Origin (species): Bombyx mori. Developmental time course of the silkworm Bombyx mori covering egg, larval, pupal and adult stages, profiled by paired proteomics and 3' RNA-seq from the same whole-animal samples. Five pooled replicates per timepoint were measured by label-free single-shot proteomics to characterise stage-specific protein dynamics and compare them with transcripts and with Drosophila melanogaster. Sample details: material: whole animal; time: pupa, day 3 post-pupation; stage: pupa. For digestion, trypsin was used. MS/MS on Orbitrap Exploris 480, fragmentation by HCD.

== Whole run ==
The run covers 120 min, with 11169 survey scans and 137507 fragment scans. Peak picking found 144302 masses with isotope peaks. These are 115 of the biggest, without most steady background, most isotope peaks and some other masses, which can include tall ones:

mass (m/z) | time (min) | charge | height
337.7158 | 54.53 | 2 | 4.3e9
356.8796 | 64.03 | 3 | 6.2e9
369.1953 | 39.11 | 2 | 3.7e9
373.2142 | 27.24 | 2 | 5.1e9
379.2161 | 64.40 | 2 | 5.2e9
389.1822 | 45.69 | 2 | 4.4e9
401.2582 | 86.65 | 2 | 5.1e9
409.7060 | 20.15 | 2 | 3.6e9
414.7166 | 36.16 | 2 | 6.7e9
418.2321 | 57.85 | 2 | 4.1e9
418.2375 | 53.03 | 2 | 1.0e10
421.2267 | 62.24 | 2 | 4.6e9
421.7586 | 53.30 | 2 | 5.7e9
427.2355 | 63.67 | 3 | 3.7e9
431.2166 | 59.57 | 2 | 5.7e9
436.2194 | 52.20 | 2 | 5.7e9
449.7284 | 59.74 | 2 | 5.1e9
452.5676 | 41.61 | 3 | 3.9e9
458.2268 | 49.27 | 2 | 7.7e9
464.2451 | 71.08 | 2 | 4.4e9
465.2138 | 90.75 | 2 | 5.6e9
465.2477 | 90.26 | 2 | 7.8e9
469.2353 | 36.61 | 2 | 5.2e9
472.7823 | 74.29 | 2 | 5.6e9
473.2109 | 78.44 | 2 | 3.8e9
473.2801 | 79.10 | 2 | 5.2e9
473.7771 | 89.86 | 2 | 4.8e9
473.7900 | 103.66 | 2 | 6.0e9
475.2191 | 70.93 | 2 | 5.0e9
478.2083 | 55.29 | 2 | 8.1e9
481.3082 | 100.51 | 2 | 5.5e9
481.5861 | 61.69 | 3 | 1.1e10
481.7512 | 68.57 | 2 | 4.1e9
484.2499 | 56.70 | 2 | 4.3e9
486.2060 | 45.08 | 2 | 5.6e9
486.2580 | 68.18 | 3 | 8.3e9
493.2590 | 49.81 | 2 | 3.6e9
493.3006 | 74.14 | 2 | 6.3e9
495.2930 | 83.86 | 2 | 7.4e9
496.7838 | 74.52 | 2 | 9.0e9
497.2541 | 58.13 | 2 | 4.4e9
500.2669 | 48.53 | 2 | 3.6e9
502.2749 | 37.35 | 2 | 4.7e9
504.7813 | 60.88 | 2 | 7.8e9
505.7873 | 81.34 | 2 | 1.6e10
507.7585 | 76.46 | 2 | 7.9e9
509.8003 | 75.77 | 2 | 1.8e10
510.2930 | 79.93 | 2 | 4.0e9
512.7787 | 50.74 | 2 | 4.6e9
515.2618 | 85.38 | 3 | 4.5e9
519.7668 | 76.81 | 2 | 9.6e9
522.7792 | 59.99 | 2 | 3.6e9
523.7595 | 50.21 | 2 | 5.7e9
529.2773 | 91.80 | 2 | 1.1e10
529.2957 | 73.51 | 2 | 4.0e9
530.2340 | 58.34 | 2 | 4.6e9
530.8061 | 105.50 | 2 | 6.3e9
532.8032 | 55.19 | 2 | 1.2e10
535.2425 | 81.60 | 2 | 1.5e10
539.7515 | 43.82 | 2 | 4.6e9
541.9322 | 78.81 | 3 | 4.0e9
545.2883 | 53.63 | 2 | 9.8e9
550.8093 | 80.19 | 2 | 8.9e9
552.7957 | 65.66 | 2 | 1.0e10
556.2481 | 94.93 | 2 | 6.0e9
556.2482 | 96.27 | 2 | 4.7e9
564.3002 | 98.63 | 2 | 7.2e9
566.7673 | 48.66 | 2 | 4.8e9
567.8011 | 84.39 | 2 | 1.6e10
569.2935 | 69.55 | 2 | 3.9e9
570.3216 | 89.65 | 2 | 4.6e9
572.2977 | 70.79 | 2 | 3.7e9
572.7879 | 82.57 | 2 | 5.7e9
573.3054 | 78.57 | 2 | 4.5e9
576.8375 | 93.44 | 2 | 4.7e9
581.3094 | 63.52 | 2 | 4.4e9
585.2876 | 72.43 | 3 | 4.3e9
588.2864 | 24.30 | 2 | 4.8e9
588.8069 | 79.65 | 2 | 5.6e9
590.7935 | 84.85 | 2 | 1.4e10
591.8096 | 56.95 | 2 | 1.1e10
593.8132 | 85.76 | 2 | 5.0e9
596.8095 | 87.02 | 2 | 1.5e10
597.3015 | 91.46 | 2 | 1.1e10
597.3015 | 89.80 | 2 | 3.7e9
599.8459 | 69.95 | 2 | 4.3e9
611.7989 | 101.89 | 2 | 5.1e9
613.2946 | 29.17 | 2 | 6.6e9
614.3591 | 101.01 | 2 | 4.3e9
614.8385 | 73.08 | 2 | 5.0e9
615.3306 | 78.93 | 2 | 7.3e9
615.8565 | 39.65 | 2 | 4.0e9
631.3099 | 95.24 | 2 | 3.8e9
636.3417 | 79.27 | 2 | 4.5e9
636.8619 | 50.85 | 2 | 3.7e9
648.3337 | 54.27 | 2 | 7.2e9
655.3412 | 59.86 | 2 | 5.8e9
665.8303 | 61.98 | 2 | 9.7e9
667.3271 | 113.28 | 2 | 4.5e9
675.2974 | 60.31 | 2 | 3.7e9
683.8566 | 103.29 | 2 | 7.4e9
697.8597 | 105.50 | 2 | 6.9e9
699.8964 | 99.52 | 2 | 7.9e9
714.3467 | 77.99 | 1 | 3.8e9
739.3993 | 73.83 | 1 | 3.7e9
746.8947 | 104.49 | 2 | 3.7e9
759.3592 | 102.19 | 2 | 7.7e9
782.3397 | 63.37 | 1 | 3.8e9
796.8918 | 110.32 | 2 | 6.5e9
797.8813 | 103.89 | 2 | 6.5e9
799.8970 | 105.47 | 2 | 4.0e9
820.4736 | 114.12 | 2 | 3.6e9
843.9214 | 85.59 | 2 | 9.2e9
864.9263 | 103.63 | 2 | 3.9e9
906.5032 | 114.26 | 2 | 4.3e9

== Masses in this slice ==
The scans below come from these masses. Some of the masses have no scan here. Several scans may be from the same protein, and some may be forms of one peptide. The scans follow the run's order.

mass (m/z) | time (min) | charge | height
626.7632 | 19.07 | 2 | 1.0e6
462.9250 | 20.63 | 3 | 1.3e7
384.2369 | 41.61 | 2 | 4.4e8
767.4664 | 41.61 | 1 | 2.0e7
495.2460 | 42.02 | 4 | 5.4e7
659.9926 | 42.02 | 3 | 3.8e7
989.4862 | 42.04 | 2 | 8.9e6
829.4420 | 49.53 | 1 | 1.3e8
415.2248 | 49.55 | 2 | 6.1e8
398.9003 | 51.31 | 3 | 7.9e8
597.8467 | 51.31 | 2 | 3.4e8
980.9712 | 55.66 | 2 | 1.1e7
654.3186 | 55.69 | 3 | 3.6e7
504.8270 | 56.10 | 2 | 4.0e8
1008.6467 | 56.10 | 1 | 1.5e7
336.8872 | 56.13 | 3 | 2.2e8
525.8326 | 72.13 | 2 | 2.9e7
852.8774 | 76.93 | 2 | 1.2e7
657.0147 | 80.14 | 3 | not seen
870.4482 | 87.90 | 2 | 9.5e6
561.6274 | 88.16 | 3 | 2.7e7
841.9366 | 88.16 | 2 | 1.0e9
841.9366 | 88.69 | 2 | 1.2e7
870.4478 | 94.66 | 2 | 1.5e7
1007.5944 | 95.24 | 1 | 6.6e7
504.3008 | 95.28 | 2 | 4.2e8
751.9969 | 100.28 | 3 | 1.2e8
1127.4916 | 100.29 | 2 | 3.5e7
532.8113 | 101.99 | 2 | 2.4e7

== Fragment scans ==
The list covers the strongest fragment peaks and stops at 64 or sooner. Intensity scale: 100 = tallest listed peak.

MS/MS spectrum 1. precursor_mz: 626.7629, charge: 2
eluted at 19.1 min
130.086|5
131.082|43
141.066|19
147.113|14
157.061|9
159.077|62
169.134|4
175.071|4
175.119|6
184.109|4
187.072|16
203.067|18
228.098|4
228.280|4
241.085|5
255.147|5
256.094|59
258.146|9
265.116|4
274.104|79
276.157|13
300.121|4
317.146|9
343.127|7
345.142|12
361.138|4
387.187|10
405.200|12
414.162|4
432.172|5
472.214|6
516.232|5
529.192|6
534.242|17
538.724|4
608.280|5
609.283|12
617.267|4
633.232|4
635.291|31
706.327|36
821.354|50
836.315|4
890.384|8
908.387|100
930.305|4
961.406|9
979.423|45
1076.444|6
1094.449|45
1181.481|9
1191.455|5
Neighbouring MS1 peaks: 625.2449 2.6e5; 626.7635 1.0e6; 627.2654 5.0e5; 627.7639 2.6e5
Annotated peaks: 147.113: y1, 276.157: y2, 405.200: y3, 534.242: y4, 635.291: y5, 706.327: y6, 821.354: y7, 908.387: y8, 979.423: y9, 1094.449: y10, 1181.481: y11, 159.077: b2, 274.104: b3, 345.142: b4, 432.172: b5, 130.086: y1-17, 258.146: y2-18, 387.187: y3-18, 516.232: y4-18, 890.384: y8-18, 961.406: y9-18, 1076.444: y10-18, 538.724: y10-18^2+, 141.066: b2-18, 256.094: b3-18, 414.162: b5-18, 529.192: b6-18, 131.082: a2, 317.146: a4, 175.071: int SD-28, 187.072: int DA, 203.067: int SD, 361.138: int SDAS
Call: ASDASDATEEEK (confidence 99%)
Protein: Inter-alpha-trypsin inhibitor heavy chain H4-like (A0A8R2HM57)

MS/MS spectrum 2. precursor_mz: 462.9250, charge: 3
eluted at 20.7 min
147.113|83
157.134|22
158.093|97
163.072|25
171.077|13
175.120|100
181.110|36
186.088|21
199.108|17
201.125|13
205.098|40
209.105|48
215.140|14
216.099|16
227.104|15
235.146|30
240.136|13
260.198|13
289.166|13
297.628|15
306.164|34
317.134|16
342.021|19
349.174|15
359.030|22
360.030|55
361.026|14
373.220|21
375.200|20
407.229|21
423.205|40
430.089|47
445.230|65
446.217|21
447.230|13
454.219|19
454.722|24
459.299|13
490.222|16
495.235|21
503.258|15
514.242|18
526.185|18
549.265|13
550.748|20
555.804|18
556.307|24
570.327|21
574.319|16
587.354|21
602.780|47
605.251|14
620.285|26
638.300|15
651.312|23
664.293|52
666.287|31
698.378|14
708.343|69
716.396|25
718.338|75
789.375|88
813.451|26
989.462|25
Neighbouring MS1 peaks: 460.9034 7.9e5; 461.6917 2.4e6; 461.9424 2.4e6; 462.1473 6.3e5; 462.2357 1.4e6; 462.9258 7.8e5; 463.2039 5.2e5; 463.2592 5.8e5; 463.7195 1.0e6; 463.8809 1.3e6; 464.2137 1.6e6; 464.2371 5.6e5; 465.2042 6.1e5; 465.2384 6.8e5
Annotated peaks: 147.113: y1, 260.198: y2, 459.299: y4, 587.354: y5, 716.396: y6, 813.451: y7, 407.229: y7^2+, 574.319: b5, 570.327: y5-17, 235.146: b4-18^2+, 556.307: b5-18
Call: KKETSPEQQALK (confidence 99%)
Protein: Inter-alpha-trypsin inhibitor heavy chain H4-like (A0A8R2HM57)
Likely interfering peptide: HALDDAER [z=2] - 175.120: y1, 209.105: b2, 375.200: y3, 605.251: y5, 718.338: y6, 789.375: y7

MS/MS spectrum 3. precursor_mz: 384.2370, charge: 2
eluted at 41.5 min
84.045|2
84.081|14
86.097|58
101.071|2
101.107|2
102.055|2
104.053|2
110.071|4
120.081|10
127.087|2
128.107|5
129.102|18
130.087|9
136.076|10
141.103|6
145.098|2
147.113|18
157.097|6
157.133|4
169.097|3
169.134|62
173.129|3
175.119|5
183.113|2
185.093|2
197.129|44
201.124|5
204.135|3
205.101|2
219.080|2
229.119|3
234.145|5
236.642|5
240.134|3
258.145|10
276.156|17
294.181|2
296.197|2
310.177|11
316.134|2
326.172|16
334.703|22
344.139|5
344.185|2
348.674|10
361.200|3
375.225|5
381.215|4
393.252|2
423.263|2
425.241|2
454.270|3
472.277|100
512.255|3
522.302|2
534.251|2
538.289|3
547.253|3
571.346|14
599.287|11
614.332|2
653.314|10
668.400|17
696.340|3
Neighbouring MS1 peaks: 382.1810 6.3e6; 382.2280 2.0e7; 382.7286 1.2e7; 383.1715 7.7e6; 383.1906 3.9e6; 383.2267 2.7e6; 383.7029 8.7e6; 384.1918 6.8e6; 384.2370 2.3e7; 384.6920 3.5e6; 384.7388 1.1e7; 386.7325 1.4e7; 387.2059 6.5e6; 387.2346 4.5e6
Annotated peaks: 147.113: y1, 276.156: y2, 375.225: y3, 472.277: y4, 236.642: y4^2+, 571.346: y5, 668.400: y6, 334.703: y6^2+, 197.129: b2, 296.197: b3, 393.252: b4, 129.102: y1-18, 130.087: y1-17, 258.145: y2-18, 454.270: y4-18, 169.134: a2, 201.124: int VE-28, 229.119: int VE, 294.181: int PVP, 326.172: int PVE, 425.241: int VPVE, 84.045: imm. E-18, 84.081: imm. K-17, 101.107: imm. K, 102.055: imm. E
Call: VPVPVEK (confidence 99%)
Protein: Inter-alpha-trypsin inhibitor heavy chain H4-like (A0A8R2HM57)
Likely interfering peptide: APSMFSK [z=2] - 169.097: b2, 234.145: y2, 381.215: y3, 512.255: y4, 599.287: y5, 696.340: y6

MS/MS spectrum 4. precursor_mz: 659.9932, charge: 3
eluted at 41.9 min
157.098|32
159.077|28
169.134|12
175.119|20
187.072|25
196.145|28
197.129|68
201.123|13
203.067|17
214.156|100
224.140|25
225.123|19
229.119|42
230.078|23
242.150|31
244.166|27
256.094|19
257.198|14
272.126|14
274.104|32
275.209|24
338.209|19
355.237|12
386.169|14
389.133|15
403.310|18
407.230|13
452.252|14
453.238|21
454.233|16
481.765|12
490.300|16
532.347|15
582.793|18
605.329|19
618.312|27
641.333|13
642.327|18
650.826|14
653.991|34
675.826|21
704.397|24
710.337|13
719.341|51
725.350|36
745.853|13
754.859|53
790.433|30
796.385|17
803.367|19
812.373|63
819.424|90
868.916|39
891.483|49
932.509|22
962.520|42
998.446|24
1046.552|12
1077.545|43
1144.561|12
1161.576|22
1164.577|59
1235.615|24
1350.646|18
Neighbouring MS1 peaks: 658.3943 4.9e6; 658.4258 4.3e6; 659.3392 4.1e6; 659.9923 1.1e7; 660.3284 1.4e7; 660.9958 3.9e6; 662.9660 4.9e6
Annotated peaks: 275.209: y2, 532.347: y4, 790.433: y6, 891.483: y7, 962.520: y8, 481.765: y8^2+, 1077.545: y9, 1164.577: y10, 582.793: y10^2+, 1235.615: y11, 618.312: y11^2+, 1350.646: y12, 675.826: y12^2+, 719.341: y13^2+, 754.859: y14^2+, 812.373: y15^2+, 868.916: y16^2+, 242.150: b2, 355.237: b3, 257.198: y2-18, 710.337: y13-18^2+, 745.853: y14-18^2+, 803.367: y15-18^2+, 224.140: b2-18, 225.123: b2-17, 338.209: b3-17, 452.252: b4-18, 453.238: b4-17, 725.350: b7-18, 796.385: b8-18, 998.446: b10-18, 214.156: a2, 653.991: parent-18^3+, 159.077: int AS, 187.072: int DA, 201.123: int LD-28, 203.067: int SD, 229.119: int LD, 256.094: int DAS-18, 274.104: int DAS, 389.133: int DASD
Call: QLLDASDASDATEEEKKK (confidence 99%)
Protein: Inter-alpha-trypsin inhibitor heavy chain H4-like (A0A8R2HM57)

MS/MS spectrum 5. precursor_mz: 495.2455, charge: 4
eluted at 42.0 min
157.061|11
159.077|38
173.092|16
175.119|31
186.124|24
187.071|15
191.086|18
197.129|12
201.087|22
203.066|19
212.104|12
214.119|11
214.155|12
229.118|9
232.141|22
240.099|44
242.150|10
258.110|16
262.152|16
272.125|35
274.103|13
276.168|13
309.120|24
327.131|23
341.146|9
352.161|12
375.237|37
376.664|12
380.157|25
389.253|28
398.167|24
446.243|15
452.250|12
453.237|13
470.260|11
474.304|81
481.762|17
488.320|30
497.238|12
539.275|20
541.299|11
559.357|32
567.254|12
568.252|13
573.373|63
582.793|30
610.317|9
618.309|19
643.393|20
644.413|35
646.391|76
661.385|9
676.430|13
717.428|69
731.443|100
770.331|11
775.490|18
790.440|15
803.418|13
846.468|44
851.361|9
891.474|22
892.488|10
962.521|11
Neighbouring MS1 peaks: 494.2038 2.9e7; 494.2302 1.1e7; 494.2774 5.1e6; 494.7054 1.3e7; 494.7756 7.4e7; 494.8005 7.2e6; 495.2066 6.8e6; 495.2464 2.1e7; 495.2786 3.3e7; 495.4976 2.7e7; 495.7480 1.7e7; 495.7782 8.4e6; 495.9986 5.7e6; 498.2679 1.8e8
The same neutral mass as scan 4, in a different charge state and at about the same time. Recurring here: scan 4's b2, y6, y7, y8, y8^2+, y10^2+ and y11^2+.
Annotated peaks: 661.385: y5, 790.440: y6, 891.474: y7, 446.243: y7^2+, 962.521: y8, 481.762: y8^2+, 539.275: y9^2+, 582.793: y10^2+, 618.309: y11^2+, 242.150: b2, 470.260: b4, 541.299: b5, 452.250: b4-18, 453.237: b4-17, 610.317: b6-18, 214.155: a2
Call: QLLDASDASDATEEEKKK (confidence 99%)
Protein: Inter-alpha-trypsin inhibitor heavy chain H4-like (A0A8R2HM57)

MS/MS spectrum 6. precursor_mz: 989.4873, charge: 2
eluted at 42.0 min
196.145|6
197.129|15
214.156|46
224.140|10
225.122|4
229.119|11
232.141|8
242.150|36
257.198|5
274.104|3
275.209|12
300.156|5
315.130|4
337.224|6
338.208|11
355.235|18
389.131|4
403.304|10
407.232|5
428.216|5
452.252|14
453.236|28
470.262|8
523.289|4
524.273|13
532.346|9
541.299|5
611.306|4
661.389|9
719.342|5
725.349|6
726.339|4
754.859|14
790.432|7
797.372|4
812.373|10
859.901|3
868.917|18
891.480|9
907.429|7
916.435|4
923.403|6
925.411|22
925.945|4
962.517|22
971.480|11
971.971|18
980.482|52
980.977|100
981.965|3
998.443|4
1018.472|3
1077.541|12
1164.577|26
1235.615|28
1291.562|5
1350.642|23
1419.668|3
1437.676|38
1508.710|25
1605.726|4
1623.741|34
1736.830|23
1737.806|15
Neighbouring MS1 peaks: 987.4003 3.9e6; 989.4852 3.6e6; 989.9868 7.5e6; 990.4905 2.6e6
The same neutral mass as scan 4, in a different charge state and at about the same time. Recurring here: scan 4's y9, y10, y11, y12, y13^2+, y14^2+, y15^2+ and y16^2+.
Annotated peaks: 275.209: y2, 403.304: y3, 532.346: y4, 661.389: y5, 790.432: y6, 891.480: y7, 962.517: y8, 1077.541: y9, 1164.577: y10, 1235.615: y11, 1350.642: y12, 1437.676: y13, 719.342: y13^2+, 1508.710: y14, 754.859: y14^2+, 1623.741: y15, 812.373: y15^2+, 1736.830: y16, 868.917: y16^2+, 242.150: b2, 355.235: b3, 470.262: b4, 541.299: b5, 916.435: b17^2+, 257.198: y2-18, 1419.668: y13-18, 1605.726: y15-18, 224.140: b2-18, 225.122: b2-17, 337.224: b3-18, 338.208: b3-17, 452.252: b4-18, 453.236: b4-17, 523.289: b5-18, 524.273: b5-17, 611.306: b6-17, 725.349: b7-18, 726.339: b7-17, 797.372: b8-17, 998.443: b10-18, 907.429: b17-18^2+, 214.156: a2, 980.482: parent-18^2+, 980.977: parent-17^2+, 229.119: int LD, 274.104: int DAS, 300.156: int LDA, 389.131: int DASD
Call: QLLDASDASDATEEEKKK (confidence 99%)
Protein: Inter-alpha-trypsin inhibitor heavy chain H4-like (A0A8R2HM57)

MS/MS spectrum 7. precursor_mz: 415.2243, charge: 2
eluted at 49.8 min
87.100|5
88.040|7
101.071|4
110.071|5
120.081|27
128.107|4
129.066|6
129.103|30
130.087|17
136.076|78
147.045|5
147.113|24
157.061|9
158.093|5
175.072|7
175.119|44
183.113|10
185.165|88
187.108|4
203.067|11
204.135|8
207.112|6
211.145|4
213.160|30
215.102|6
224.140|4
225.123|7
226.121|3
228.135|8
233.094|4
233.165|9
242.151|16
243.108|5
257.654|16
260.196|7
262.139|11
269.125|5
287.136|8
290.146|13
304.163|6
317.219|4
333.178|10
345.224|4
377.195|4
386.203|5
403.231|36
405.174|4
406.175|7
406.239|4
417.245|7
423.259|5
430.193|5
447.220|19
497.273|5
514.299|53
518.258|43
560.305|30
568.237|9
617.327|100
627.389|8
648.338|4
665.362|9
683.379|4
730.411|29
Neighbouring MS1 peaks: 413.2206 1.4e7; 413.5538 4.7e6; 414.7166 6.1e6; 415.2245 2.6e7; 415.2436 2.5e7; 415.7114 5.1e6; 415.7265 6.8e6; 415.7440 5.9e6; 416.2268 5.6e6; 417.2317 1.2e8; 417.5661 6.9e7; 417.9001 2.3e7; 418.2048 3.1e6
Annotated peaks: 175.119: y1, 304.163: y2, 417.245: y3, 514.299: y4, 257.654: y4^2+, 627.389: y5, 203.067: b2, 158.093: y1-17, 287.136: y2-17, 497.273: y4-17, 175.072: a2, 88.040: imm. D
Call: SDLPLER (confidence 99%)
Protein: Inter-alpha-trypsin inhibitor heavy chain H4-like (A0A8R2HM57)

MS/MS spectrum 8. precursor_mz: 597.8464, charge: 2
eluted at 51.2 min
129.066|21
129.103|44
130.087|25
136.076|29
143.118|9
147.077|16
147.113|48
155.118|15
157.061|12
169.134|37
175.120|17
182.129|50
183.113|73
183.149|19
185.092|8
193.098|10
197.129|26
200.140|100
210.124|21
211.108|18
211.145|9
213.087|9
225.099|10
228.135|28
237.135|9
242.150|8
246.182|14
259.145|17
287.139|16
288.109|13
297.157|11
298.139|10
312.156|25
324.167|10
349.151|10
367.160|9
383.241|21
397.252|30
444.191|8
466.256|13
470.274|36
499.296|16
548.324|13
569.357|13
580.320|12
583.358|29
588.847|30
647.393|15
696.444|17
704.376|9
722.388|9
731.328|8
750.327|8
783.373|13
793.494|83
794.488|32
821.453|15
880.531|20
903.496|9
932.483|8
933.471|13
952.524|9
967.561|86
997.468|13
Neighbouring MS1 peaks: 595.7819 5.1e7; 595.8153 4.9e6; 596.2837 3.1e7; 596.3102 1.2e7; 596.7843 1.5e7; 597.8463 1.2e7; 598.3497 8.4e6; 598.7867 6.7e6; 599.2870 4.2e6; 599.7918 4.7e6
Annotated peaks: 147.113: y1, 246.182: y2, 383.241: y3, 470.274: y4, 583.358: y5, 696.444: y6, 793.494: y7, 397.252: y7^2+, 880.531: y8, 967.561: y9, 228.135: b2, 129.103: y1-18, 130.087: y1-17, 210.124: b2-18, 211.108: b2-17, 297.157: b3-18, 298.139: b3-17, 932.483: b9-17, 466.256: b9-18^2+, 200.140: a2, 588.847: parent-18^2+, 183.149: int PL-28, 185.092: int SP, 211.145: int PL, 225.099: int SH, 237.135: int HV, 324.167: int SHV, 548.324: int PLLSH, 647.393: int PLLSHV
Call: QVSSPLLSHVK (confidence 99%)
Protein: Inter-alpha-trypsin inhibitor heavy chain H4-like (A0A8R2HM57)

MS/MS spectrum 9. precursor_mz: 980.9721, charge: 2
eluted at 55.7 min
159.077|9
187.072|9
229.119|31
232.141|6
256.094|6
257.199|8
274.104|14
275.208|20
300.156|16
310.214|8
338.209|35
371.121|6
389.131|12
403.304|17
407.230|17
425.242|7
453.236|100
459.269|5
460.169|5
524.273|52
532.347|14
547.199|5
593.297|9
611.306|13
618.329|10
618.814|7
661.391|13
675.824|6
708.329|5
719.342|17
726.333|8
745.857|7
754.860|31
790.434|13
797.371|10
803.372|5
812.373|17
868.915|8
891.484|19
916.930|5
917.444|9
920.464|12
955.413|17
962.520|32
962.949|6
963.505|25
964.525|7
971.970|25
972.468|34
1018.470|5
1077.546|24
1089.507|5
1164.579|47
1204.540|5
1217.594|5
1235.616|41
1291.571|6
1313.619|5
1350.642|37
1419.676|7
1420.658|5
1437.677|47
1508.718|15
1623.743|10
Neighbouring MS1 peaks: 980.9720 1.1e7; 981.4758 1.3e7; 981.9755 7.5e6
Against scan 5, the neutral mass is about 17.02 Da lighter. The peaks in common include that scan's y5, y6, y7 and y8. Shifted by that mass: scan 5's b4 to 453.236, b5 to 524.273.
Annotated peaks: 275.208: y2, 403.304: y3, 532.347: y4, 661.391: y5, 790.434: y6, 891.484: y7, 962.520: y8, 1077.546: y9, 1164.579: y10, 1235.616: y11, 1350.642: y12, 675.824: y12^2+, 1437.677: y13, 719.342: y13^2+, 1508.718: y14, 754.860: y14^2+, 1623.743: y15, 812.373: y15^2+, 868.915: y16^2+, 338.209: b3, 453.236: b4, 524.273: b5, 611.306: b6, 726.333: b7, 797.371: b8, 257.199: y2-18, 1217.594: y11-18, 1419.676: y13-18, 1420.658: y13-17, 745.857: y14-18^2+, 803.372: y15-18^2+, 593.297: b6-18, 708.329: b7-18, 310.214: a3, 425.242: a4, 971.970: parent-18^2+, 972.468: parent-17^2+, 159.077: int AS, 187.072: int DA, 229.119: int LD, 256.094: int DAS-18, 274.104: int DAS, 300.156: int LDA, 389.131: int DASD
Call: [Gln->pyro-Glu]-QLLDASDASDATEEEKKK (confidence 99%)
Protein: Inter-alpha-trypsin inhibitor heavy chain H4-like (A0A8R2HM57)

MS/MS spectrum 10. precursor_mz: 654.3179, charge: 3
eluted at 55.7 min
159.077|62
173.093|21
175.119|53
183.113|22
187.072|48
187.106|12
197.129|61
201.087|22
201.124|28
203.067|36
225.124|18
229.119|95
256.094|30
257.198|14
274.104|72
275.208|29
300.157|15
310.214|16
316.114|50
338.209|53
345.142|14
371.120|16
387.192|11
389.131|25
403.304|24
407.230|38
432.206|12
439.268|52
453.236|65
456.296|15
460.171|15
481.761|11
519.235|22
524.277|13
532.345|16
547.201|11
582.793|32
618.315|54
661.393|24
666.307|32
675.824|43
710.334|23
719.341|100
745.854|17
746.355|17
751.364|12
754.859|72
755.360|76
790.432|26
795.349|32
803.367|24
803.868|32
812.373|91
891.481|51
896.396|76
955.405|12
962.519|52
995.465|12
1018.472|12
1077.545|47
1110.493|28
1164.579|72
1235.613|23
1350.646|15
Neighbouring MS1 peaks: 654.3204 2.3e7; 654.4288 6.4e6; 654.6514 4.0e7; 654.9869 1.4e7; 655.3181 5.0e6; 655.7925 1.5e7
Same neutral mass as scan 9, at another charge and at about the same time. The peaks in common include scan 9's y9, y10, y11, y12, y12^2+, y13^2+, y14^2+ and y15^2+.
Annotated peaks: 275.208: y2, 403.304: y3, 532.345: y4, 661.393: y5, 790.432: y6, 891.481: y7, 962.519: y8, 481.761: y8^2+, 1077.545: y9, 1164.579: y10, 582.793: y10^2+, 1235.613: y11, 618.315: y11^2+, 1350.646: y12, 675.824: y12^2+, 719.341: y13^2+, 754.859: y14^2+, 812.373: y15^2+, 225.124: b2, 338.209: b3, 453.236: b4, 524.277: b5, 257.198: y2-18, 710.334: y13-18^2+, 745.854: y14-18^2+, 803.367: y15-18^2+, 197.129: a2, 310.214: a3, 159.077: int AS, 173.093: int AT, 187.072: int DA, 201.124: int LD-28, 203.067: int SD, 229.119: int LD, 256.094: int DAS-18, 274.104: int DAS, 300.157: int LDA, 345.142: int ASDA, 389.131: int DASD, 746.355: y14-18^2+ 13C, 755.360: y14^2+ 13C, 803.868: y15-18^2+ 13C
Call: [Gln->pyro-Glu]-QLLDASDASDATEEEKKK (confidence 99%)
Protein: Inter-alpha-trypsin inhibitor heavy chain H4-like (A0A8R2HM57)

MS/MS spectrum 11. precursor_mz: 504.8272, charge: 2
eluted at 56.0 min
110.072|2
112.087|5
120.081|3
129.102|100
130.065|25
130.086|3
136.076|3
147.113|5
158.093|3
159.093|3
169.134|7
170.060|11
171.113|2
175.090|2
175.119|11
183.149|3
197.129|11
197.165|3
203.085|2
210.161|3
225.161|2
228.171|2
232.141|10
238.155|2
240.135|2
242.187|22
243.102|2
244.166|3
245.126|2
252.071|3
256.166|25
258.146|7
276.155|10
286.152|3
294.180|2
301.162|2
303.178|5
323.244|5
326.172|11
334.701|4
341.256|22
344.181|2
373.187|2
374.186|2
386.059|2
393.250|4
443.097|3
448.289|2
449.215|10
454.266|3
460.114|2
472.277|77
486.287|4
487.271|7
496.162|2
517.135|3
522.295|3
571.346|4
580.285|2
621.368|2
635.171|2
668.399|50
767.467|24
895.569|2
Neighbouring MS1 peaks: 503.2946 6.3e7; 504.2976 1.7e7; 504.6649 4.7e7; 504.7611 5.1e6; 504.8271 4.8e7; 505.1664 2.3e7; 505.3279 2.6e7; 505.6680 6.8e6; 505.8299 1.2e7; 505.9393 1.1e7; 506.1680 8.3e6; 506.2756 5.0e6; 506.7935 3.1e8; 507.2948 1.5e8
Against scan 3, the neutral mass is about 241.18 Da heavier. The peaks in common include scan 3's y1, y2, y4, y5, y6 and y6^2+.
Annotated peaks: 147.113: y1, 276.155: y2, 472.277: y4, 571.346: y5, 668.399: y6, 334.701: y6^2+, 767.467: y7, 895.569: y8, 448.289: y8^2+, 242.187: b2, 341.256: b3, 129.102: y1-18, 130.086: y1-17, 258.146: y2-18, 454.266: y4-18, 225.161: b2-17, 323.244: b3-18, 169.134: int VP-28, 197.129: int VP, 228.171: int KV, 294.180: int PVP, 326.172: int PVE, 393.250: int VPVP, 522.295: int PVPVE
Call: IKVPVPVEK (confidence 99%)
Protein: Inter-alpha-trypsin inhibitor heavy chain H4-like (A0A8R2HM57)

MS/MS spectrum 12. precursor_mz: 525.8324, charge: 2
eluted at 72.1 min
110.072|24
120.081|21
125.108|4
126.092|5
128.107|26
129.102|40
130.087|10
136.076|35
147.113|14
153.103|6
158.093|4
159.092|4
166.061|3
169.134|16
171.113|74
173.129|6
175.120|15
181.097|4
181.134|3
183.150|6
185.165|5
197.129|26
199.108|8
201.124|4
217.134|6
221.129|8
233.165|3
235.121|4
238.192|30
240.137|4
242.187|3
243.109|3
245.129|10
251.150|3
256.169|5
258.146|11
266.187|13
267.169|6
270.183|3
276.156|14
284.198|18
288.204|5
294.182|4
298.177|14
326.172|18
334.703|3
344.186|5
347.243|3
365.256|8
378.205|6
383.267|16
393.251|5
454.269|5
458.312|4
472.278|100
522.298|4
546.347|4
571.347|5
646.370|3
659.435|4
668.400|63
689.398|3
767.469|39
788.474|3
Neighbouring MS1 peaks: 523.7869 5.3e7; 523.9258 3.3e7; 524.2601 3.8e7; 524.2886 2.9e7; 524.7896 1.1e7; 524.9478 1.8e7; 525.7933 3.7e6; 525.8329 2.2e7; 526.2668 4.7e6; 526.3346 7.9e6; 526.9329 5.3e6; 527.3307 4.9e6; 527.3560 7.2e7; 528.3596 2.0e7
Against scan 11, this peptide measures about 42.01 Da heavier. Recurring here: scan 11's y1, y2, y4, y5, y6, y6^2+ and y7. Moved by the same mass: scan 11's b2 to 284.198, b3 to 383.267.
Annotated peaks: 147.113: y1, 276.156: y2, 472.278: y4, 571.347: y5, 668.400: y6, 334.703: y6^2+, 767.469: y7, 284.198: b2, 383.267: b3, 129.102: y1-18, 130.087: y1-17, 258.146: y2-18, 454.269: y4-18, 266.187: b2-18, 267.169: b2-17, 365.256: b3-18, 128.107: a1, 169.134: int VP-28, 197.129: int VP, 294.182: int PVP, 326.172: int PVE, 393.251: int VPVP, 522.298: int PVPVE
Call: [Acetyl]-IKVPVPVEK (confidence 80%) / IK[Acetyl]VPVPVEK (confidence 5%) / none of these (confidence 15%)
Protein: Inter-alpha-trypsin inhibitor heavy chain H4-like (A0A8R2HM57)

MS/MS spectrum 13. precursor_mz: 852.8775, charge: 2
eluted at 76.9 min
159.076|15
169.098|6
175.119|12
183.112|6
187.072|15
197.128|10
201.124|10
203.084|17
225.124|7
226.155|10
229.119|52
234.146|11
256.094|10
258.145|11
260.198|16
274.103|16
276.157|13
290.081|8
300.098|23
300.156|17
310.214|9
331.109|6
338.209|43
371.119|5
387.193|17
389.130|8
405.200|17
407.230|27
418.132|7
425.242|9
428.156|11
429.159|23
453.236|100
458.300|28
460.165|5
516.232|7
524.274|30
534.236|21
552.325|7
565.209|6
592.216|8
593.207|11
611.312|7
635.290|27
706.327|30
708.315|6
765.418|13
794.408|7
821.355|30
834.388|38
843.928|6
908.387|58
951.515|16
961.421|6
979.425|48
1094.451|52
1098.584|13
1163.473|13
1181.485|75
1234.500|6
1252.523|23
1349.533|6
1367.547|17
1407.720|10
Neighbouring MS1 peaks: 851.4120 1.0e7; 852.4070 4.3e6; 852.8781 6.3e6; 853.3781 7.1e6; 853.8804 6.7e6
Compared with scan 9, the neutral mass is about 256.19 Da lighter. Shared peaks include that scan's b3, b4, b5 and b6. Shifted by that mass: scan 9's y4 to 276.157 (y2 here), y5 to 405.200 (y3 here), y7 to 635.290 (y5 here), y8 to 706.327 (y6 here), y9 to 821.355 (y7 here).
Annotated peaks: 276.157: y2, 405.200: y3, 635.290: y5, 706.327: y6, 821.355: y7, 908.387: y8, 979.425: y9, 1094.451: y10, 1181.485: y11, 1252.523: y12, 1367.547: y13, 225.124: b2, 338.209: b3, 453.236: b4, 524.274: b5, 611.312: b6, 258.145: y2-18, 387.193: y3-18, 516.232: y4-18, 961.421: y9-18, 1163.473: y11-18, 1234.500: y12-18, 1349.533: y13-18, 197.128: a2, 310.214: a3, 425.242: a4, 159.076: int AS, 187.072: int DA, 201.124: int LD-28, 229.119: int LD, 256.094: int DAS-18, 274.103: int DAS, 300.156: int LDA, 389.130: int DASD
Call: [Gln->pyro-Glu]-QLLDASDASDATEEEK (confidence 99%)
Protein: Inter-alpha-trypsin inhibitor heavy chain H4-like (A0A8R2HM57)
Likely interfering peptide: STC[Carbamidomethyl]EQFSVSGYPTLK [z=2] - 260.198: y2, 458.300: y4, 765.418: y7, 951.515: y9, 1098.584: y10

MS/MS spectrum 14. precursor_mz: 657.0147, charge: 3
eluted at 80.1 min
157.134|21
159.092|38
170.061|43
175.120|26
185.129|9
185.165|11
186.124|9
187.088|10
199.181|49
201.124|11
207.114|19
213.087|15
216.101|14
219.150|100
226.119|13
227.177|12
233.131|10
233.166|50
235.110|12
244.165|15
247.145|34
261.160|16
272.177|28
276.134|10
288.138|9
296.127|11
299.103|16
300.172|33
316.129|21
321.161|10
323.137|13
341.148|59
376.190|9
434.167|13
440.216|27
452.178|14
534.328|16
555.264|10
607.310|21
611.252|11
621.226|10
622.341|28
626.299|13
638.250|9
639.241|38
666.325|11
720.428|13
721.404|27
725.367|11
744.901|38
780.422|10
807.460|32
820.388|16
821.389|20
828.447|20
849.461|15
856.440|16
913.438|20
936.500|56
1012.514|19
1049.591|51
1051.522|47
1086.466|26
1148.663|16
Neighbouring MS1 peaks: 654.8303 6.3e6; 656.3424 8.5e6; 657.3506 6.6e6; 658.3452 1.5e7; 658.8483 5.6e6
Annotated peaks: 534.328: y4, 720.428: y6, 807.460: y7, 936.500: y8, 1049.591: y9, 1148.663: y10, 744.901: y13^2+, 780.422: y14^2+, 247.145: b2, 821.389: b7, 219.150: a2, 341.148: int PDQ, 440.216: int PDQV
Call: FVYAPDQVIESSVTK[Carbamidomethyl]TK (confidence 40%) / FVYAPDQVIESSVTKTK[Carbamidomethyl] (confidence 30%) / none of these (confidence 30%)
Protein: Inter-alpha-trypsin inhibitor heavy chain H4-like (A0A8R2HM57), if the peptide is right

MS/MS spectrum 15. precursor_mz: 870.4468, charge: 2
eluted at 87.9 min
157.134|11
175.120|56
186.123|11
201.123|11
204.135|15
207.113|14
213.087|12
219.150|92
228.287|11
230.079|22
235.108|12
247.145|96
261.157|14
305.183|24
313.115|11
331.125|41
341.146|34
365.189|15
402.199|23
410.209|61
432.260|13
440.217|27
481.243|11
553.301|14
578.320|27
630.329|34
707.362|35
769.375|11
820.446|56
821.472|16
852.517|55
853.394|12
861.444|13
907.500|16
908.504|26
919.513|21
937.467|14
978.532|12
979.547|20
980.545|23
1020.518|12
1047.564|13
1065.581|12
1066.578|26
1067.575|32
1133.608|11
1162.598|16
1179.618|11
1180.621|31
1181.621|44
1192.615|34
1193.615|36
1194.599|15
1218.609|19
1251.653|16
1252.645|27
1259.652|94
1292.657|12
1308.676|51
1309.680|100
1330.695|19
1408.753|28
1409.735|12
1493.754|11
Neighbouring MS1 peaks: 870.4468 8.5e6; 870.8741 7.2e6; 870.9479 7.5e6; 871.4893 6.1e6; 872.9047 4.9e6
Annotated peaks: no ion series assigned
Call: unassigned

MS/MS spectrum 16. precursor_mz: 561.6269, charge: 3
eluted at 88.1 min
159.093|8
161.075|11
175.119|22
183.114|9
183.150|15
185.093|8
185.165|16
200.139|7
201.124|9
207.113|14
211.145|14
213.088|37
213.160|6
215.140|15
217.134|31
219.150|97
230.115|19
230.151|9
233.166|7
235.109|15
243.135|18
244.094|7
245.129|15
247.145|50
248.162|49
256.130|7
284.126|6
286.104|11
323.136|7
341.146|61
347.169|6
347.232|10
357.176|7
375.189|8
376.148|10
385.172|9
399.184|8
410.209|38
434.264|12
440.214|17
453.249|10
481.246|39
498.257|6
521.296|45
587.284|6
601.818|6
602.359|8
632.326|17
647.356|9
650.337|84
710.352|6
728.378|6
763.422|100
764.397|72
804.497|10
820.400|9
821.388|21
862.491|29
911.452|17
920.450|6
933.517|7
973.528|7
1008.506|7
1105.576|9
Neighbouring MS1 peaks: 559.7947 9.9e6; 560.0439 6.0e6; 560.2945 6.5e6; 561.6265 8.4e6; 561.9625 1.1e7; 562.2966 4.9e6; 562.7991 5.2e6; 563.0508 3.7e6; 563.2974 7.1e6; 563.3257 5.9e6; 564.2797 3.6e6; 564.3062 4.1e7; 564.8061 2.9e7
Annotated peaks: 248.162: y2, 347.232: y3, 434.264: y4, 521.296: y5, 650.337: y6, 763.422: y7, 862.491: y8, 1105.576: y10, 601.818: y11^2+, 247.145: b2, 410.209: b3, 481.246: b4, 821.388: b7, 920.450: b8, 230.151: y2-18, 632.326: y6-18, 973.528: y9-17, 710.352: y13-17^2+, 219.150: a2, 453.249: a4, 183.114: int VT-18, 185.093: int PD-28, 185.165: int VI-28, 201.124: int VT, 207.113: int YA-28, 213.088: int PD, 213.160: int VI, 215.140: int IE-28, 235.109: int YA, 243.135: int IE, 244.094: int DQ, 284.126: int APD, 341.146: int PDQ, 375.189: int SSVT, 440.214: int PDQV
Call: FVYAPDQVIESSVTK (confidence 99%)
Protein: Inter-alpha-trypsin inhibitor heavy chain H4-like (A0A8R2HM57)

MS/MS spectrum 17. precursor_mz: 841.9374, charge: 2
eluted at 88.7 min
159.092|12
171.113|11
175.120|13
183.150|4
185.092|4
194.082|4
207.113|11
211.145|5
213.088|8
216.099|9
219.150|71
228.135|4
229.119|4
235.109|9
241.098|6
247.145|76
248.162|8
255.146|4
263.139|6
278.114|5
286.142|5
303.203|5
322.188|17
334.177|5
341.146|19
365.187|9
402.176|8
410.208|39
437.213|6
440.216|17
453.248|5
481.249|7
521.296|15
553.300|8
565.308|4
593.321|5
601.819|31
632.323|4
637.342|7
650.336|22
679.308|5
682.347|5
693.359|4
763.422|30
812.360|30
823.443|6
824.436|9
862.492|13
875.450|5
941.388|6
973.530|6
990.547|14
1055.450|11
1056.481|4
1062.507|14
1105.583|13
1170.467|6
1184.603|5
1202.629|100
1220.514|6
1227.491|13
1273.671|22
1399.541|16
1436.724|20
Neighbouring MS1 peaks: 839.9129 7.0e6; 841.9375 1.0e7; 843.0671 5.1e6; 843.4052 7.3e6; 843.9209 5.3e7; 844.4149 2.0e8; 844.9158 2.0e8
Same neutral mass as scan 16, in a different charge state. Recurring here: that scan's b4, y2, y5, y6, y7, y8, y10 and y11^2+.
Annotated peaks: 248.162: y2, 521.296: y5, 650.336: y6, 763.422: y7, 862.492: y8, 990.547: y9, 1105.583: y10, 553.300: y10^2+, 1202.629: y11, 601.819: y11^2+, 1273.671: y12, 637.342: y12^2+, 1436.724: y13, 247.145: b2, 410.208: b3, 481.249: b4, 632.323: y6-18, 973.530: y9-17, 1184.603: y11-18, 219.150: a2, 453.248: a4, 185.092: int PD-28, 207.113: int YA-28, 213.088: int PD, 228.135: int QV, 235.109: int YA, 263.139: int VY, 334.177: int VYA, 341.146: int PDQ, 440.216: int PDQV, 682.347: int PDQVIE
Call: FVYAPDQVIESSVTK (confidence 99%)
Protein: Inter-alpha-trypsin inhibitor heavy chain H4-like (A0A8R2HM57)

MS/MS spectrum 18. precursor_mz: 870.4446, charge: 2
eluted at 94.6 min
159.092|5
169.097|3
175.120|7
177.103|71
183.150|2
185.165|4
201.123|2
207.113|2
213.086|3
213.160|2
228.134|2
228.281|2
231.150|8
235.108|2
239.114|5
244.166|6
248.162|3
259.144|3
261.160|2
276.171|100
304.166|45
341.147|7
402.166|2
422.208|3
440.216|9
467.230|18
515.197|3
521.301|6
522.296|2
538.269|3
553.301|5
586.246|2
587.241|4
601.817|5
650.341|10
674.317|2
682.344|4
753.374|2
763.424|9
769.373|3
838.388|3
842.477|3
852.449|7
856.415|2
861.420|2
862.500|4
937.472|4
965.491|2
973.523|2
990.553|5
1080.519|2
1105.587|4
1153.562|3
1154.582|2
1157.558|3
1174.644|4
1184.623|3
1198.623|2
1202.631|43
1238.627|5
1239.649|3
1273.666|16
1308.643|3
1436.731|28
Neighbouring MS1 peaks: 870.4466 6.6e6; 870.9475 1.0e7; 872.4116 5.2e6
Compared with scan 17, this peptide measures about 57.01 Da heavier. The peaks in common include scan 17's y8, y9, y10, y10^2+, y11, y11^2+, y12 and y13. Shifted by that mass: that scan's b2 to 304.166, b3 to 467.230, b4 to 538.269.
Annotated peaks: 248.162: y2, 521.301: y5, 650.341: y6, 763.424: y7, 862.500: y8, 990.553: y9, 1105.587: y10, 553.301: y10^2+, 1202.631: y11, 601.817: y11^2+, 1273.666: y12, 1436.731: y13, 304.166: b2, 467.230: b3, 538.269: b4, 973.523: y9-17, 1184.623: y11-18, 177.103: a1, 276.171: a2, 169.097: int AP, 185.165: int VI-28, 201.123: int VT, 207.113: int YA-28, 213.086: int PD, 213.160: int VI, 228.134: int QV, 235.108: int YA, 341.147: int PDQ, 440.216: int PDQV, 682.344: int PDQVIE
Call: [Carbamidomethyl]-FVYAPDQVIESSVTK (confidence 70%) / none of these (confidence 30%)
Protein: Inter-alpha-trypsin inhibitor heavy chain H4-like (A0A8R2HM57), if the peptide is right

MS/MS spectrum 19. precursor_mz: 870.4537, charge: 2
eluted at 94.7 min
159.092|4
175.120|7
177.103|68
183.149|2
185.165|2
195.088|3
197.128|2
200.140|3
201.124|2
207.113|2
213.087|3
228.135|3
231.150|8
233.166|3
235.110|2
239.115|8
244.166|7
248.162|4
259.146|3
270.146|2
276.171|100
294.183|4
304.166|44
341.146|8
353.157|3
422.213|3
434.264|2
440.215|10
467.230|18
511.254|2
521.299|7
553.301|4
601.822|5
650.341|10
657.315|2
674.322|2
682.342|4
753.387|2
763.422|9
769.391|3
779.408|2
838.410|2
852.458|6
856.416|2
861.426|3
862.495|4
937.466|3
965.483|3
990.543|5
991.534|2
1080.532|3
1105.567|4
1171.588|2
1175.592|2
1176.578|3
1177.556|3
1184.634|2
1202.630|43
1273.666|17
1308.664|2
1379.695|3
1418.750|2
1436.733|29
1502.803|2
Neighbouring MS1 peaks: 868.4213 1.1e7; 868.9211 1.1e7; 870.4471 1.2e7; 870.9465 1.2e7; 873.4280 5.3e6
Annotated peaks: 248.162: y2, 434.264: y4, 521.299: y5, 650.341: y6, 763.422: y7, 862.495: y8, 990.543: y9, 1105.567: y10, 553.301: y10^2+, 1202.630: y11, 601.822: y11^2+, 1273.666: y12, 1436.733: y13, 304.166: b2, 467.230: b3, 1184.634: y11-18, 177.103: a1, 276.171: a2, 861.426: parent-18^2+, 200.140: int QV-28, 201.124: int VT, 207.113: int YA-28, 213.087: int PD, 228.135: int QV, 235.110: int YA, 341.146: int PDQ, 440.215: int PDQV, 682.342: int PDQVIE
Call: [Carbamidomethyl]-FVYAPDQVIESSVTK (confidence 40%) / none of these (confidence 60%)
Protein: Inter-alpha-trypsin inhibitor heavy chain H4-like (A0A8R2HM57), if the peptide is right

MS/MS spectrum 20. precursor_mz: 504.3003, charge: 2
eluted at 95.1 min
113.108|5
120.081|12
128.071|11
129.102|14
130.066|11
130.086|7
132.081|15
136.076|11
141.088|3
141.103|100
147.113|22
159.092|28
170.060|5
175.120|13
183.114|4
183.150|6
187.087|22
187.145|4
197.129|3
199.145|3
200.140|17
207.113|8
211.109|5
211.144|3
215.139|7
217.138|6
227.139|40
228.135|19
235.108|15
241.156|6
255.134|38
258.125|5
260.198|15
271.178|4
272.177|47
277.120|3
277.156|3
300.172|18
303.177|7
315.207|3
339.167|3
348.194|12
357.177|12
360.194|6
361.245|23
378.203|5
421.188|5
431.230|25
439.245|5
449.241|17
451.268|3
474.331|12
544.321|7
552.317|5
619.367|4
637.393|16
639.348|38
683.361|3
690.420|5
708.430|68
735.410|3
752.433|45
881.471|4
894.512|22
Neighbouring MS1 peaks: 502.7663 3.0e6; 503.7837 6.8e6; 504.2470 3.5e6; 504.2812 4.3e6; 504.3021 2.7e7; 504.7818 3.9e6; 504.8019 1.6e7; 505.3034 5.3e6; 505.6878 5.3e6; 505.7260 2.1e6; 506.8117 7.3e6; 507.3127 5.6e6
Annotated peaks: 147.113: y1, 260.198: y2, 361.245: y3, 474.331: y4, 637.393: y5, 708.430: y6, 894.512: y7, 300.172: b2, 129.102: y1-18, 130.086: y1-17, 690.420: y6-18, 439.245: y7-17^2+, 272.177: a2, 348.194: int AYL, 360.194: int YLT-18, 378.203: int YLT, 421.188: int WAY, 449.241: int AYLT, 136.076: imm. Y, 159.092: imm. W
Call: LWAYLTIK (confidence 99%)
Protein: Inter-alpha-trypsin inhibitor heavy chain H4-like (A0A8R2HM57)

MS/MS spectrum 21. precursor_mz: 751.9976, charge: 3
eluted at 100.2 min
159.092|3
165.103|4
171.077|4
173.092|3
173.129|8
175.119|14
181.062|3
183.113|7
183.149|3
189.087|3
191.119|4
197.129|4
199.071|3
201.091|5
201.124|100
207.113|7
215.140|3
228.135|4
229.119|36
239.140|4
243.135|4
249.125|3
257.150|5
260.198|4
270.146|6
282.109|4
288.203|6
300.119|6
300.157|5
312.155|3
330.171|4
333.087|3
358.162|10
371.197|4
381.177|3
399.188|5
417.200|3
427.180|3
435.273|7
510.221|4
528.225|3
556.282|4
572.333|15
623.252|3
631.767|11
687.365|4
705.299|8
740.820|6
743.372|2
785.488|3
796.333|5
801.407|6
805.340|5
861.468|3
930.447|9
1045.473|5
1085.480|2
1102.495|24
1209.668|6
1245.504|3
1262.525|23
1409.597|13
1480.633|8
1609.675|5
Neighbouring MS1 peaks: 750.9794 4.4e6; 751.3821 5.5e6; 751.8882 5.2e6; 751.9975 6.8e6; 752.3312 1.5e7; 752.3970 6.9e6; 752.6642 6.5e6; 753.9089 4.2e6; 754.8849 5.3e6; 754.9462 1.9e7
Annotated peaks: 175.119: y1, 288.203: y2, 435.273: y3, 572.333: y4, 687.365: y5, 801.407: y6, 930.447: y7, 1045.473: y8, 1102.495: y9, 1262.525: y10, 631.767: y10^2+, 1409.597: y11, 705.299: y11^2+, 1480.633: y12, 740.820: y12^2+, 1609.675: y13, 805.340: y13^2+, 229.119: b2, 358.162: b3, 1245.504: y10-17, 623.252: y10-17^2+, 796.333: y13-18^2+, 427.180: b4-18, 201.124: a2, 330.171: a3, 171.077: int ST-18, 189.087: int ST, 215.140: int LE-28, 243.135: int LE, 300.157: int VEA, 333.087: int C[Carbamidomethyl]GD, 417.200: int ESTV
Call: DLESTVEAFC[Carbamidomethyl]GDENDHFLR (confidence 99%)
Protein: Inter-alpha-trypsin inhibitor heavy chain H4-like (A0A8R2HM57)

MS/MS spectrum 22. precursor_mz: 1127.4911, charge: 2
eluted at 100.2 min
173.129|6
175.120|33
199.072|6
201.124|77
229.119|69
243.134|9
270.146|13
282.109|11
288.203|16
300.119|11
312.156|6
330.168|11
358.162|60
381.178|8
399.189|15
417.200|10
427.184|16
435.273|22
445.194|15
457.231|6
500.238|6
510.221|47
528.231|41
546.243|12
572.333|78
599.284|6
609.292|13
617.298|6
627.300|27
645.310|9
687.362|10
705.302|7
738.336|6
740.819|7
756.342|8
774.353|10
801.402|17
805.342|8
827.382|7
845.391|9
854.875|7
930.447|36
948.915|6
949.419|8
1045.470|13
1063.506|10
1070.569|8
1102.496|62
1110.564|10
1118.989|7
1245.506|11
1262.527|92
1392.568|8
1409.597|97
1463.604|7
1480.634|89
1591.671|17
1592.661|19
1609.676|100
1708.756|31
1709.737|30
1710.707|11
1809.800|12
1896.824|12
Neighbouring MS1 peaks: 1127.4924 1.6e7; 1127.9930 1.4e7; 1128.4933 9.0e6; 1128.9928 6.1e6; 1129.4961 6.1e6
Same neutral mass as scan 21, in a different charge state and at about the same time. The peaks in common include that scan's y9, y10, y11, y11^2+, y12, y12^2+, y13 and y13^2+.
Annotated peaks: 175.120: y1, 288.203: y2, 435.273: y3, 572.333: y4, 687.362: y5, 801.402: y6, 930.447: y7, 1045.470: y8, 1102.496: y9, 1262.527: y10, 1409.597: y11, 705.302: y11^2+, 1480.634: y12, 740.819: y12^2+, 1609.676: y13, 805.342: y13^2+, 1708.756: y14, 854.875: y14^2+, 1809.800: y15, 1896.824: y16, 948.915: y16^2+, 229.119: b2, 358.162: b3, 445.194: b4, 546.243: b5, 645.310: b6, 774.353: b7, 845.391: b8, 1245.506: y10-17, 1392.568: y11-17, 1463.604: y12-17, 1591.671: y13-18, 1592.661: y13-17, 427.184: b4-18, 528.231: b5-18, 627.300: b6-18, 756.342: b7-18, 827.382: b8-18, 201.124: a2, 330.168: a3, 417.200: a4, 1118.989: parent-17^2+, 243.134: int LE, 949.419: y16^2+ 13C
Call: DLESTVEAFC[Carbamidomethyl]GDENDHFLR (confidence 99%)
Protein: Inter-alpha-trypsin inhibitor heavy chain H4-like (A0A8R2HM57)

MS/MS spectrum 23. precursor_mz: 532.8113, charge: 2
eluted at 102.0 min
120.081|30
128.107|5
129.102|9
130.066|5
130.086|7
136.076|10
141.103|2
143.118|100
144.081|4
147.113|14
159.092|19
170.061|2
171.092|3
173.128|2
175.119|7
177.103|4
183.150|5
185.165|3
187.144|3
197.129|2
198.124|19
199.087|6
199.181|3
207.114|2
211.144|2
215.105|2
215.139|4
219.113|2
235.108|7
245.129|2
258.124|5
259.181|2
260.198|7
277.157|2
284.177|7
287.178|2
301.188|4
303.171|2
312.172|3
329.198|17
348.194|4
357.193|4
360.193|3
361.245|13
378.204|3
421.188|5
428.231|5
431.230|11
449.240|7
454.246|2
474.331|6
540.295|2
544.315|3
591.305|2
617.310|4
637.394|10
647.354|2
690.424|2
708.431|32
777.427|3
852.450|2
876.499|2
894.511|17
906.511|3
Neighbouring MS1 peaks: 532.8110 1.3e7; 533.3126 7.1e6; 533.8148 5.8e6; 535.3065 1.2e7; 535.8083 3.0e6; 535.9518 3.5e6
Compared with scan 20, this peptide measures about 57.02 Da heavier. Shared peaks include scan 20's y1, y2, y3, y4, y5, y6 and y7. Shifted by that mass: that scan's b2 to 357.193.
Annotated peaks: 147.113: y1, 260.198: y2, 361.245: y3, 474.331: y4, 637.394: y5, 708.431: y6, 894.511: y7, 357.193: b2, 428.231: b3, 129.102: y1-18, 130.086: y1-17, 690.424: y6-18, 876.499: y7-18, 143.118: a1, 329.198: a2, 187.144: int LT-28, 197.129: int LT-18, 207.114: int AY-28, 215.139: int LT, 235.108: int AY, 258.124: int WA, 277.157: int YL, 348.194: int AYL, 360.193: int YLT-18, 378.204: int YLT, 421.188: int WAY, 449.240: int AYLT, 136.076: imm. Y, 159.092: imm. W
Call: [Carbamidomethyl]-LWAYLTIK (confidence 85%) / none of these (confidence 15%)
Protein: Inter-alpha-trypsin inhibitor heavy chain H4-like (A0A8R2HM57)

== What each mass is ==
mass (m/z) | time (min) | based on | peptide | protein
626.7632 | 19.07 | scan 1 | ASDASDATEEEK | Inter-alpha-trypsin inhibitor heavy chain H4-like (A0A8R2HM57)
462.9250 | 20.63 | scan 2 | KKETSPEQQALK | Inter-alpha-trypsin inhibitor heavy chain H4-like (A0A8R2HM57)
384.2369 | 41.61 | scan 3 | VPVPVEK | Inter-alpha-trypsin inhibitor heavy chain H4-like (A0A8R2HM57)
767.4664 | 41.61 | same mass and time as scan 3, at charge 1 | VPVPVEK | Inter-alpha-trypsin inhibitor heavy chain H4-like (A0A8R2HM57)
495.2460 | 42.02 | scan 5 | QLLDASDASDATEEEKKK | Inter-alpha-trypsin inhibitor heavy chain H4-like (A0A8R2HM57)
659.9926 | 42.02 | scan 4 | QLLDASDASDATEEEKKK | Inter-alpha-trypsin inhibitor heavy chain H4-like (A0A8R2HM57)
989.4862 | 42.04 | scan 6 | QLLDASDASDATEEEKKK | Inter-alpha-trypsin inhibitor heavy chain H4-like (A0A8R2HM57)
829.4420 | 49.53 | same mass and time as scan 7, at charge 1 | SDLPLER | Inter-alpha-trypsin inhibitor heavy chain H4-like (A0A8R2HM57)
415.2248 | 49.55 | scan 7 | SDLPLER | Inter-alpha-trypsin inhibitor heavy chain H4-like (A0A8R2HM57)
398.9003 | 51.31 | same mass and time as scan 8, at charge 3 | QVSSPLLSHVK | Inter-alpha-trypsin inhibitor heavy chain H4-like (A0A8R2HM57)
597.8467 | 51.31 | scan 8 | QVSSPLLSHVK | Inter-alpha-trypsin inhibitor heavy chain H4-like (A0A8R2HM57)
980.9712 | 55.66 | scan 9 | [Gln->pyro-Glu]-QLLDASDASDATEEEKKK | Inter-alpha-trypsin inhibitor heavy chain H4-like (A0A8R2HM57)
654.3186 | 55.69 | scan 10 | [Gln->pyro-Glu]-QLLDASDASDATEEEKKK | Inter-alpha-trypsin inhibitor heavy chain H4-like (A0A8R2HM57)
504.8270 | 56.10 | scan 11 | IKVPVPVEK | Inter-alpha-trypsin inhibitor heavy chain H4-like (A0A8R2HM57)
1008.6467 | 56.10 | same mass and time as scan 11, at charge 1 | IKVPVPVEK | Inter-alpha-trypsin inhibitor heavy chain H4-like (A0A8R2HM57)
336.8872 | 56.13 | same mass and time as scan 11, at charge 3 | IKVPVPVEK | Inter-alpha-trypsin inhibitor heavy chain H4-like (A0A8R2HM57)
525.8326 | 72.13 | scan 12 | [Acetyl]-IKVPVPVEK (site uncertain) | Inter-alpha-trypsin inhibitor heavy chain H4-like (A0A8R2HM57)
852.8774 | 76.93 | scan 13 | [Gln->pyro-Glu]-QLLDASDASDATEEEK | Inter-alpha-trypsin inhibitor heavy chain H4-like (A0A8R2HM57)
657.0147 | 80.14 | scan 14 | FVYAPDQVIESSVTK[Carbamidomethyl]TK (only a guess) | Inter-alpha-trypsin inhibitor heavy chain H4-like (A0A8R2HM57), if the peptide is right
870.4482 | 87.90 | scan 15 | unlabelled | -
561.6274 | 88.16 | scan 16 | FVYAPDQVIESSVTK | Inter-alpha-trypsin inhibitor heavy chain H4-like (A0A8R2HM57)
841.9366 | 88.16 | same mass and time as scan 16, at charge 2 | FVYAPDQVIESSVTK | Inter-alpha-trypsin inhibitor heavy chain H4-like (A0A8R2HM57)
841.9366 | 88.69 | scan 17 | FVYAPDQVIESSVTK | Inter-alpha-trypsin inhibitor heavy chain H4-like (A0A8R2HM57)
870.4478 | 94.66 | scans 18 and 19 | [Carbamidomethyl]-FVYAPDQVIESSVTK (uncertain) | Inter-alpha-trypsin inhibitor heavy chain H4-like (A0A8R2HM57), if the peptide is right
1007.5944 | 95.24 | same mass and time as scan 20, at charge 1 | LWAYLTIK | Inter-alpha-trypsin inhibitor heavy chain H4-like (A0A8R2HM57)
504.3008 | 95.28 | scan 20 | LWAYLTIK | Inter-alpha-trypsin inhibitor heavy chain H4-like (A0A8R2HM57)
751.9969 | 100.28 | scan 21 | DLESTVEAFC[Carbamidomethyl]GDENDHFLR | Inter-alpha-trypsin inhibitor heavy chain H4-like (A0A8R2HM57)
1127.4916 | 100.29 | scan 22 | DLESTVEAFC[Carbamidomethyl]GDENDHFLR | Inter-alpha-trypsin inhibitor heavy chain H4-like (A0A8R2HM57)
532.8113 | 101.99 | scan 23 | [Carbamidomethyl]-LWAYLTIK | Inter-alpha-trypsin inhibitor heavy chain H4-like (A0A8R2HM57)

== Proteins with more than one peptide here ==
- Scans 1, 2, 3, 4, 5, 6, 7, 8, 9, 10, 11, 12, 13, 16, 17, 20, 21, 22 and 23: 11 peptides of Inter-alpha-trypsin inhibitor heavy chain H4-like (A0A8R2HM57). These scans cover residues 534-559, 583-601 and 608-659 of its 898 residues. Scans 14, 18 and 19 may belong here too.